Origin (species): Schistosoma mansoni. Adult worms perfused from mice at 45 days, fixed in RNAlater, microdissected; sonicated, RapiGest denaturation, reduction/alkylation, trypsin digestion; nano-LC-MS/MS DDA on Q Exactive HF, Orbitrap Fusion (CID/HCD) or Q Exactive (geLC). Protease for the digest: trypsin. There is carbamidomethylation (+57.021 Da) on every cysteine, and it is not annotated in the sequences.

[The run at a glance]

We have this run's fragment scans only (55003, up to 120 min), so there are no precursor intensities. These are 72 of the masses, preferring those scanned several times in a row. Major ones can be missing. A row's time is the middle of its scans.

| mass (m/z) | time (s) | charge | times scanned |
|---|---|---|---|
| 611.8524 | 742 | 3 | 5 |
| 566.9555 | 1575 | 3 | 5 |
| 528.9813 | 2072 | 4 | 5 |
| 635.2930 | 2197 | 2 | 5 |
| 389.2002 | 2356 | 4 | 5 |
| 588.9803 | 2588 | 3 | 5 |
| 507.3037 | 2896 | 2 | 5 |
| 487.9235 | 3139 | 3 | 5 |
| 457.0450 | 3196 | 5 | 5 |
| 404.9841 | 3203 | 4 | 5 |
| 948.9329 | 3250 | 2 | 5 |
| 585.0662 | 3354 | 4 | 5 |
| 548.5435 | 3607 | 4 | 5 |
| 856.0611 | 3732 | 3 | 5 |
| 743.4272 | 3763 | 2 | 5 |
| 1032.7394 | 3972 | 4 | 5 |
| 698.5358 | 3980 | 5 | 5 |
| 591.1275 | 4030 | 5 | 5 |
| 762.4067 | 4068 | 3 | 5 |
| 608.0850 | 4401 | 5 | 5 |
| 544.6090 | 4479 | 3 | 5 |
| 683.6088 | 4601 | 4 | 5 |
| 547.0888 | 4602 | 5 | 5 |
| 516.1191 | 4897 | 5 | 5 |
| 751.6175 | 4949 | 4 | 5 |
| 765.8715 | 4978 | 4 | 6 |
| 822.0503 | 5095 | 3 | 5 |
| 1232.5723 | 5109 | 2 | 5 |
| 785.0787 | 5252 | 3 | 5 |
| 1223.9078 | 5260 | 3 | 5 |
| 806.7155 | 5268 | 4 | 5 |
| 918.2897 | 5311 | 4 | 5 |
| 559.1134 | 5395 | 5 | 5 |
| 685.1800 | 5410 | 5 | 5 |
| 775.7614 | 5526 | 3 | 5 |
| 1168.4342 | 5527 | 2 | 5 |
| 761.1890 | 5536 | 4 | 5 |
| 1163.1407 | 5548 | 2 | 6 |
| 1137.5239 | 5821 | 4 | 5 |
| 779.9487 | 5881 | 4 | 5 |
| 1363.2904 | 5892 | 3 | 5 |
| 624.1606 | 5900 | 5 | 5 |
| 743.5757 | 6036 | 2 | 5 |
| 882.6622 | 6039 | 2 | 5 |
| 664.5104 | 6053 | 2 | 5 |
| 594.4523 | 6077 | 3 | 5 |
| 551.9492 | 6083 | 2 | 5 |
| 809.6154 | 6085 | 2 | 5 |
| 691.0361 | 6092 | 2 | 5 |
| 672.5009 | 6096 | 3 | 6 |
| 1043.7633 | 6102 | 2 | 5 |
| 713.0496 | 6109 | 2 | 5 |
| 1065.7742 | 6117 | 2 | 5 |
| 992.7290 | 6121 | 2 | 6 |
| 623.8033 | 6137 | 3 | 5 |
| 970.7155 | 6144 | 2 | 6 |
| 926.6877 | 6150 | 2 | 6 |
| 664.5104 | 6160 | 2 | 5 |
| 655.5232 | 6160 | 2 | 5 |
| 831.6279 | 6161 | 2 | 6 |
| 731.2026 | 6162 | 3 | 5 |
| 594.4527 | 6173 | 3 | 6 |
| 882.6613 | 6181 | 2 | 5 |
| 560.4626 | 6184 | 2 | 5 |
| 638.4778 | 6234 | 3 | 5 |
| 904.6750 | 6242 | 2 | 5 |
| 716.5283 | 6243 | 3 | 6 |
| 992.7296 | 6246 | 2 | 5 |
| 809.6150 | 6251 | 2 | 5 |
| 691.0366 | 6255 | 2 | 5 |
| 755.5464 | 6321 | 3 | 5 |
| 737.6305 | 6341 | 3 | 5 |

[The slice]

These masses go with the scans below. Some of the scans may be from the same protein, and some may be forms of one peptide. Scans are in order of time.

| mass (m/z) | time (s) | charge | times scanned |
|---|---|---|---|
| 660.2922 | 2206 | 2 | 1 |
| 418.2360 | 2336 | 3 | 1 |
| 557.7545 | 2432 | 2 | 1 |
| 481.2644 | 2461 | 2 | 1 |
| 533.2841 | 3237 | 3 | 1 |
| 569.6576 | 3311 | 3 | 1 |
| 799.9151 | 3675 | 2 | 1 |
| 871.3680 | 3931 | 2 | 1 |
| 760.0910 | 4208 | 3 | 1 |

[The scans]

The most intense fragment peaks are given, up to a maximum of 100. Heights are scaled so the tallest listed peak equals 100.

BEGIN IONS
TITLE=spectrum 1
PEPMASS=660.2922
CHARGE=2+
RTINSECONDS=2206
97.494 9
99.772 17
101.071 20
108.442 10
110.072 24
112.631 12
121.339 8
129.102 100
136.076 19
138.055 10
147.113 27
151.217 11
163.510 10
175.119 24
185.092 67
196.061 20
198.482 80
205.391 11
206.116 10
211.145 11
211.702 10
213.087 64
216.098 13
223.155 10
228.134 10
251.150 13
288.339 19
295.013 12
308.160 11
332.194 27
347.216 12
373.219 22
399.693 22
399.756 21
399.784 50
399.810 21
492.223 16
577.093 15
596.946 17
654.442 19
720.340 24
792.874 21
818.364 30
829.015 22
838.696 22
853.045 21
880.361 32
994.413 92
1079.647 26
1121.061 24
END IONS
Sequence: DPLNCCLDNAK
Estimated probability: 0.99
Source protein: Uncharacterized protein (A0AA82N108)
Annotation: 147.113 [y1] | 332.194 [y3] | 720.340 [y6] | 880.361 [y7] | 994.413 [y8] | 213.087 [b2] | 129.102 [y1-H2O] | 308.160 [b3-H2O] | 185.092 [a2]

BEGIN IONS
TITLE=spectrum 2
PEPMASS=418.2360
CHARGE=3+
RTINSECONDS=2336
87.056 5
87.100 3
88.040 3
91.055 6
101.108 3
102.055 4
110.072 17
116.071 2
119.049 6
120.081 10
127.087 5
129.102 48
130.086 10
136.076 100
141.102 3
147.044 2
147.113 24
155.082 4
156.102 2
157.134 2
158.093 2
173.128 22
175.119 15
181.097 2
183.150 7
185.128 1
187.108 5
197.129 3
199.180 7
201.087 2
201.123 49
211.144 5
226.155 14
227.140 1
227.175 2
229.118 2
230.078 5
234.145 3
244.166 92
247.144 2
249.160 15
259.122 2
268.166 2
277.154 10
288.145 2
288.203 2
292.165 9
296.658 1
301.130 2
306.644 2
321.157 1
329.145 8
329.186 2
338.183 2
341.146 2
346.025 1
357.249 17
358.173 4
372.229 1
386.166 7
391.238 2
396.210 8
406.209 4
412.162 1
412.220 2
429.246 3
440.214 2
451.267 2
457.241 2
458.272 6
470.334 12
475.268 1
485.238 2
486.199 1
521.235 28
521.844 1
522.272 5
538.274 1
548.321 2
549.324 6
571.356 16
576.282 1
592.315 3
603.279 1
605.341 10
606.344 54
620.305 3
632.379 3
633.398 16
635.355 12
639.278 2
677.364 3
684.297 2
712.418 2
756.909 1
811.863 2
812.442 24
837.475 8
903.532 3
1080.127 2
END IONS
Sequence: YKNDVYLLPK
Estimated probability: 0.99
Source protein: Adenosylhomocysteinase (A0A3Q0KJH3)
Annotation: 147.113 [y1] | 244.166 [y2] | 357.249 [y3] | 470.334 [y4] | 633.398 [y5] | 292.165 [b2] | 406.209 [b3] | 521.235 [b4] | 620.305 [b5] | 129.102 [y1-H2O] | 130.086 [y1-NH3] | 226.155 [y2-H2O] | 227.140 [y2-NH3] | 603.279 [b5-NH3] | 440.214 [b7-NH3++] | 329.145 [int(NDV)] | 358.173 [int(KND)] | 457.241 [int(KNDV)] | 87.056 [immonium N] | 88.040 [immonium D] | 101.108 [immonium K] | 136.076 [immonium Y]

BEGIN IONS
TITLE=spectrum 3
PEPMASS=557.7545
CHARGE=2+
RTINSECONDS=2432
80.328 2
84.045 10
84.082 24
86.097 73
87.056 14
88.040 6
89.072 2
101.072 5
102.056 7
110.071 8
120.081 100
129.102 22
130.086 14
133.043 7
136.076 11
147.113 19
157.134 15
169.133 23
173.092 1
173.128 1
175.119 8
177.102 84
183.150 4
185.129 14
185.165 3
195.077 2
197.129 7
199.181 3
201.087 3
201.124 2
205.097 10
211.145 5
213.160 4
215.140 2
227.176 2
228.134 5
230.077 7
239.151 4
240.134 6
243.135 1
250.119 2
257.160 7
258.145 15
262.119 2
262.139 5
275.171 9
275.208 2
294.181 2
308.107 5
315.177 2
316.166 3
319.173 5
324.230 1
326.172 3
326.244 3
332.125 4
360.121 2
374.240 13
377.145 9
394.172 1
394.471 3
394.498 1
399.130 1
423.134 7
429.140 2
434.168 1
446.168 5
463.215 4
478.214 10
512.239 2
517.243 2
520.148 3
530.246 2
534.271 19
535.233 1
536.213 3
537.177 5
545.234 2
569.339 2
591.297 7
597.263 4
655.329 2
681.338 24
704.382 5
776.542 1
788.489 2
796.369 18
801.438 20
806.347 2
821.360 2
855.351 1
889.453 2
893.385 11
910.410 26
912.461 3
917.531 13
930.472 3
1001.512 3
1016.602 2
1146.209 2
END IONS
Sequence: GFNDFCVQK
Estimated probability: 0.99
Source protein: Adenosylhomocysteinase (A0A3Q0KJH3)
Annotation: 147.113 [y1] | 275.171 [y2] | 374.240 [y3] | 534.271 [y4] | 681.338 [y5] | 796.369 [y6] | 910.410 [y7] | 205.097 [b2] | 434.168 [b4] | 129.102 [y1-H2O] | 130.086 [y1-NH3] | 257.160 [y2-H2O] | 258.145 [y2-NH3] | 517.243 [y4-NH3] | 893.385 [y7-NH3] | 177.102 [a2] | 228.134 [int(VQ)] | 230.077 [int(ND)] | 262.119 [int(FN)] | 308.107 [int(FC)] | 377.145 [int(FND)] | 423.134 [int(DFC)] | 535.233 [int(FCVQ)] | 537.177 [int(NDFC)] | 84.045 [immonium Q-NH3] | 84.082 [immonium K-NH3] | 87.056 [immonium N] | 88.040 [immonium D] | 101.072 [immonium Q] | 120.081 [immonium F] | 133.043 [immonium C(cam)]
Probable co-eluting peptide: IAEPLLTDDK, charge 2, m/z 557.80; its peaks: 185.129 [b2] | 262.139 [y2] | 478.214 [y4] | 591.297 [y5] | 704.382 [y6] | 801.438 [y7] | 930.472 [y8] | 1001.512 [y9]

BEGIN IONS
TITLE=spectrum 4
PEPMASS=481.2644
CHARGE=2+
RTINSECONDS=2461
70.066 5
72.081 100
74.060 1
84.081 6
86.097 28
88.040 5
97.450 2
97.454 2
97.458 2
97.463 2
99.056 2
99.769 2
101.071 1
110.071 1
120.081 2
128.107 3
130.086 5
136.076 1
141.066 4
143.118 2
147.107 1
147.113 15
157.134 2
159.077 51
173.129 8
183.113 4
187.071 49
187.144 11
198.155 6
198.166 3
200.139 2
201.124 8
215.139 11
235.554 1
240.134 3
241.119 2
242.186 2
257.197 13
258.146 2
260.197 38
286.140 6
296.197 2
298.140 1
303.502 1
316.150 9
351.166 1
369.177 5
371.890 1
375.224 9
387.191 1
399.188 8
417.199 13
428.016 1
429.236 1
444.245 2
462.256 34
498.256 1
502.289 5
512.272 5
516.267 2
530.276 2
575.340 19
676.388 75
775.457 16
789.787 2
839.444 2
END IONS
Sequence: DAVTISDLK
Estimated probability: 0.99
Source protein: Proteasome subunit beta (G4LUJ6)
Annotation: 147.113 [y1] | 260.197 [y2] | 375.224 [y3] | 462.256 [y4] | 575.340 [y5] | 676.388 [y6] | 775.457 [y7] | 187.071 [b2] | 286.140 [b3] | 387.191 [b4] | 130.086 [y1-NH3] | 242.186 [y2-H2O] | 444.245 [y4-H2O] | 369.177 [b4-H2O] | 88.040 [a1] | 159.077 [a2] | 258.146 [a3] | 173.129 [int(VT-CO)] | 183.113 [int(VT-H2O)] | 187.144 [int(TI-CO)] | 201.124 [int(VT)] | 215.139 [int(TI)] | 298.140 [int(ISD-H2O)] | 316.150 [int(ISD)] | 417.199 [int(TISD)] | 429.236 [int(ISDL)] | 72.081 [immonium V] | 74.060 [immonium T] | 84.081 [immonium K-NH3] | 86.097 [immonium L/I]

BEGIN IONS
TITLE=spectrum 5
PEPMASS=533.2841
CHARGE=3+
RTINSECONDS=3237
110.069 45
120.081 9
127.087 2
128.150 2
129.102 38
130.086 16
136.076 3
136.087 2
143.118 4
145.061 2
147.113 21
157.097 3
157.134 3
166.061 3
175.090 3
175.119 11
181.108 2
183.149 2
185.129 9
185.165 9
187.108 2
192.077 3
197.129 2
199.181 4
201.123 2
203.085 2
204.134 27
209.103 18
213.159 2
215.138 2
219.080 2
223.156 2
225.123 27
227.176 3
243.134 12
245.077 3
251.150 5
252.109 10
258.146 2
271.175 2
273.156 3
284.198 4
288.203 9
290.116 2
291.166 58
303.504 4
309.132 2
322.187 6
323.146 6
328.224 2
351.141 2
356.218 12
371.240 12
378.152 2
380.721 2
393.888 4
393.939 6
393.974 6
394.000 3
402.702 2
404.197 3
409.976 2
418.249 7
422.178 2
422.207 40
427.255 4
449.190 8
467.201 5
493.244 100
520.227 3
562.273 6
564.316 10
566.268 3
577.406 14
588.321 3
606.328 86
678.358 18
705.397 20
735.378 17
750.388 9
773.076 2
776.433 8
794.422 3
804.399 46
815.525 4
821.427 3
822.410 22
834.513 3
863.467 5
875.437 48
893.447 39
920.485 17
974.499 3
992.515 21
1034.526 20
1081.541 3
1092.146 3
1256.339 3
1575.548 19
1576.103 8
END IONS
Sequence: [+42.0106]-SILAHNGSAVIAMSGK
Estimated probability: 0.99
Source protein: Proteasome subunit beta (G4LUJ6)
Annotation: 147.113 [y1] | 204.134 [y2] | 291.166 [y3] | 422.207 [y4] | 493.244 [y5] | 606.328 [y6] | 705.397 [y7] | 776.433 [y8] | 863.467 [y9] | 920.485 [y10] | 1034.526 [y11] | 243.134 [b2] | 356.218 [b3] | 427.255 [b4] | 564.316 [b5] | 678.358 [b6] | 735.378 [b7] | 822.410 [b8] | 893.447 [b9] | 992.515 [b10] | 129.102 [y1-H2O] | 130.086 [y1-NH3] | 187.108 [y2-NH3] | 273.156 [y3-H2O] | 404.197 [y4-H2O] | 588.321 [y6-H2O] | 225.123 [b2-H2O] | 804.399 [b8-H2O] | 402.702 [b8-H2O++] | 875.437 [b9-H2O] | 974.499 [b10-H2O] | 215.138 [a2] | 328.224 [a3] | 145.061 [int(GS)] | 157.134 [int(LA-CO)] | 175.090 [int(AM-CO)] | 181.108 [int(AH-CO)] | 185.129 [int(LA)] | 185.165 [int(VI-CO)] | 199.181 [int(IL-CO)] | 203.085 [int(AM)] | 209.103 [int(AH)] | 213.159 [int(VI)] | 219.080 [int(MS)] | 227.176 [int(IL)] | 252.109 [int(HN)] | 258.146 [int(SAV)] | 284.198 [int(AVI)] | 290.116 [int(AMS)] | 309.132 [int(HNG)] | 322.187 [int(LAH)] | 323.146 [int(AHN)] | 110.069 [immonium H]

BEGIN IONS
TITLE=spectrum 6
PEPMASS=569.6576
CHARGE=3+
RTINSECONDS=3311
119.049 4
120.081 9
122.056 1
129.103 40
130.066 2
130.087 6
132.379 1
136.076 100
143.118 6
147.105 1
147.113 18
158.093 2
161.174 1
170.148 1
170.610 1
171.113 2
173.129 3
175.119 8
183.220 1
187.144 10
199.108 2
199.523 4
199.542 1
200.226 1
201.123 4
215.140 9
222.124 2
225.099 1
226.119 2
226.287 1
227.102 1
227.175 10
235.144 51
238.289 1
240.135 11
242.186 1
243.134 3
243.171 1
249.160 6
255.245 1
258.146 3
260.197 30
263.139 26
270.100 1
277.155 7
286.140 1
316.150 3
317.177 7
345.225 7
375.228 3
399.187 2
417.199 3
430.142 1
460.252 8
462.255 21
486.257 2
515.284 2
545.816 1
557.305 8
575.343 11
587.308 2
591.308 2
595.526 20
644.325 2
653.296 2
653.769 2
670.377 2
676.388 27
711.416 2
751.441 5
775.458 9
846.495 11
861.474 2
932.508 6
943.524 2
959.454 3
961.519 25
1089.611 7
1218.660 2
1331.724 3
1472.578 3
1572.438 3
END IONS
Compared with scan 4, the neutral mass is about 745.44 Da heavier. Recurring here: that scan's y1, y2, y3, y4, y5, y6 and y7. Shifted by that mass: that scan's b2 to 932.508 (b8 here).
Sequence: VYLLEKDAVTISDLK
Estimated probability: 0.99
Source protein: Proteasome subunit beta (G4LUJ6)
Annotation: 147.113 [y1] | 260.197 [y2] | 375.228 [y3] | 462.255 [y4] | 575.343 [y5] | 676.388 [y6] | 775.458 [y7] | 846.495 [y8] | 961.519 [y9] | 1089.611 [y10] | 1218.660 [y11] | 1331.724 [y12] | 263.139 [b2] | 861.474 [b7] | 932.508 [b8] | 129.103 [y1-H2O] | 130.087 [y1-NH3] | 242.186 [y2-H2O] | 243.171 [y2-NH3] | 943.524 [y9-H2O] | 235.144 [a2] | 143.118 [int(AV-CO)] | 171.113 [int(AV)] | 173.129 [int(VT-CO)] | 187.144 [int(TI-CO)] | 201.123 [int(VT)] | 215.140 [int(TI)] | 227.175 [int(LL)] | 240.135 [int(EK-H2O)] | 243.134 [int(LE)] | 249.160 [int(YL-CO)] | 258.146 [int(EK)] | 277.155 [int(YL)] | 286.140 [int(DAV)] | 316.150 [int(ISD)] | 417.199 [int(TISD)] | 486.257 [int(LEKD)] | 136.076 [immonium Y]

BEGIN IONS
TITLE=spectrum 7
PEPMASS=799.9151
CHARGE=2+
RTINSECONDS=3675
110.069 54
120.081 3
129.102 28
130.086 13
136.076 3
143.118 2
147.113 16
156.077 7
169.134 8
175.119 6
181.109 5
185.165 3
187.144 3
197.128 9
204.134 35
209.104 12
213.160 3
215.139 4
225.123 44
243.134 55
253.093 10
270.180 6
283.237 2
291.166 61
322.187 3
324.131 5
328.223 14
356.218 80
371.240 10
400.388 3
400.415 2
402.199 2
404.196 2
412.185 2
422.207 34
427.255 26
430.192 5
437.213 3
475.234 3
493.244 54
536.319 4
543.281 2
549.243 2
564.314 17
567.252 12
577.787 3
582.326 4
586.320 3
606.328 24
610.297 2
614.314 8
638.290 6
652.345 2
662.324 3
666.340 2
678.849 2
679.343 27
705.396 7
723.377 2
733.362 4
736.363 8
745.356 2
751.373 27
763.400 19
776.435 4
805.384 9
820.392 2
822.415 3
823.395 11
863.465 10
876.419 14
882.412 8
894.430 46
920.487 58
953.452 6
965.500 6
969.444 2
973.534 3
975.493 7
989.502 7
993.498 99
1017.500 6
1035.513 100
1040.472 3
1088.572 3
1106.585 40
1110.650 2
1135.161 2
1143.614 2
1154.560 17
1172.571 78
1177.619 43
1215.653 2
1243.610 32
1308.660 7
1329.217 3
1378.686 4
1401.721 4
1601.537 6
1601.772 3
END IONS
Compared with scan 5, this peptide measures about 0.99 Da heavier. Recurring here: that scan's y3, y4, y5, y6, y7, y8, y9 and y10. Moved by the same mass: that scan's b6 to 679.343, b7 to 736.363, b8 to 823.395, b9 to 894.430, b10 to 993.498.
Sequence: [+43.0058]-SILAHNGSAVIAMSGK
Estimated probability: 0.85
Source protein: Proteasome subunit beta (G4LUJ6)
Annotation: 147.113 [y1] | 204.134 [y2] | 291.166 [y3] | 422.207 [y4] | 493.244 [y5] | 606.328 [y6] | 705.396 [y7] | 776.435 [y8] | 863.465 [y9] | 920.487 [y10] | 679.343 [b6] | 736.363 [b7] | 823.395 [b8] | 894.430 [b9] | 993.498 [b10] | 1106.585 [b11] | 1177.619 [b12] | 1308.660 [b13] | 129.102 [y1-H2O] | 130.086 [y1-NH3] | 404.196 [y4-H2O] | 475.234 [y5-H2O] | 1017.500 [y11-NH3] | 1154.560 [y12-NH3] | 577.787 [y12-NH3++] | 662.324 [b6-NH3] | 805.384 [b8-H2O] | 876.419 [b9-H2O] | 975.493 [b10-H2O] | 1088.572 [b11-H2O] | 1378.686 [b14-NH3] | 181.109 [int(AH-CO)] | 185.165 [int(VI-CO)] | 209.104 [int(AH)] | 213.160 [int(VI)] | 322.187 [int(LAH)] | 110.069 [immonium H]

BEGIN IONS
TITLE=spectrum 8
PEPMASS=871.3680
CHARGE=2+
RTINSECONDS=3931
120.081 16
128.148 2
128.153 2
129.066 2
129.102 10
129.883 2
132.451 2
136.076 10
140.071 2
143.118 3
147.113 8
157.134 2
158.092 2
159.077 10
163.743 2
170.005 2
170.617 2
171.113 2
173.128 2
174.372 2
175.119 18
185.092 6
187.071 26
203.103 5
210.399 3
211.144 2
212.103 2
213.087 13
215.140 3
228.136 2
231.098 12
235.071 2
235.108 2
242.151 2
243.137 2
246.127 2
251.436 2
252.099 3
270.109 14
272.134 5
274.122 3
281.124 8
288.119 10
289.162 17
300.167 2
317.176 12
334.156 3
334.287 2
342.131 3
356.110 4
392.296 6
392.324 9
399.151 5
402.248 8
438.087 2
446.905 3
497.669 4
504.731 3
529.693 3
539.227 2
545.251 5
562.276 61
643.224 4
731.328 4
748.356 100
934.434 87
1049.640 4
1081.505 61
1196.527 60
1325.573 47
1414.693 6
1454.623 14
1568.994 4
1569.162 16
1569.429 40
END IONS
Sequence: GETEEDFWWCINR
Estimated probability: 0.99
Source protein: Adenosylhomocysteinase (A0A3Q0KJH3)
Annotation: 175.119 [y1] | 289.162 [y2] | 402.248 [y3] | 562.276 [y4] | 748.356 [y5] | 934.434 [y6] | 1081.505 [y7] | 1196.527 [y8] | 1325.573 [y9] | 1454.623 [y10] | 187.071 [b2] | 288.119 [b3] | 158.092 [y1-NH3] | 272.134 [y2-NH3] | 545.251 [y4-NH3] | 731.328 [y5-NH3] | 270.109 [b3-H2O] | 399.151 [b4-H2O] | 643.224 [b6-H2O] | 159.077 [a2] | 203.103 [int(ET-CO)] | 213.087 [int(ET-H2O)] | 228.136 [int(IN)] | 231.098 [int(ET)] | 246.127 [int(CI-CO)] | 274.122 [int(CI)] | 334.156 [int(FW)] | 120.081 [immonium F]

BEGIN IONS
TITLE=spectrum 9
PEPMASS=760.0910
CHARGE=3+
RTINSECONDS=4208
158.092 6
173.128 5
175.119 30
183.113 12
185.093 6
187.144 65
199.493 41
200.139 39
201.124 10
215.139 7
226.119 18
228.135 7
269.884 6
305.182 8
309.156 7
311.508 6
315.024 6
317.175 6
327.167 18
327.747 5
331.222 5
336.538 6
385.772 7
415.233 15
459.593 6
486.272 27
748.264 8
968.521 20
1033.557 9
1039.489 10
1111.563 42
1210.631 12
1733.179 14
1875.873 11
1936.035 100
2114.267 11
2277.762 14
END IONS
Sequence: TIKPQTITTMLSNLLYERR
Estimated probability: 0.60
Source protein: Proteasome subunit beta (G4LUJ6), if the peptide is right
Annotation: 175.119 [y1] | 331.222 [y2] | 1936.035 [y16] | 968.521 [y16++] | 215.139 [b2] | 158.092 [y1-NH3] | 187.144 [a2] | 309.156 [int(PQT-H2O)] | 327.167 [int(PQT)]

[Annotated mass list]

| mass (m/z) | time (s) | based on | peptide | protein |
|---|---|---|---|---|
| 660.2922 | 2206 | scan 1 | DPLNCCLDNAK | Uncharacterized protein (A0AA82N108) |
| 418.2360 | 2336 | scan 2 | YKNDVYLLPK | Adenosylhomocysteinase (A0A3Q0KJH3) |
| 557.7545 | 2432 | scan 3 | GFNDFCVQK | Adenosylhomocysteinase (A0A3Q0KJH3) |
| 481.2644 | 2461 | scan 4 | DAVTISDLK | Proteasome subunit beta (G4LUJ6) |
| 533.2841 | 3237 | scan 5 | [+42.0106]-SILAHNGSAVIAMSGK | Proteasome subunit beta (G4LUJ6) |
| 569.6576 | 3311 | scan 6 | VYLLEKDAVTISDLK | Proteasome subunit beta (G4LUJ6) |
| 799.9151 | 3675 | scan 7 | [+43.0058]-SILAHNGSAVIAMSGK | Proteasome subunit beta (G4LUJ6) |
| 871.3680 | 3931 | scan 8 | GETEEDFWWCINR | Adenosylhomocysteinase (A0A3Q0KJH3) |
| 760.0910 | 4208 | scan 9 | TIKPQTITTMLSNLLYERR (uncertain) | Proteasome subunit beta (G4LUJ6), if the peptide is right |

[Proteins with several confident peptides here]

- Scans 2, 3 and 8: 3 peptides of Adenosylhomocysteinase (A0A3Q0KJH3). These scans cover residues 148-156, 249-261 and 524-533 of its 577 residues.
- Scans 4, 5, 6 and 7: 3 peptides of Proteasome subunit beta (G4LUJ6). These scans cover residues 2-17 and 187-201 of its 205 residues. Scan 9 may belong here too.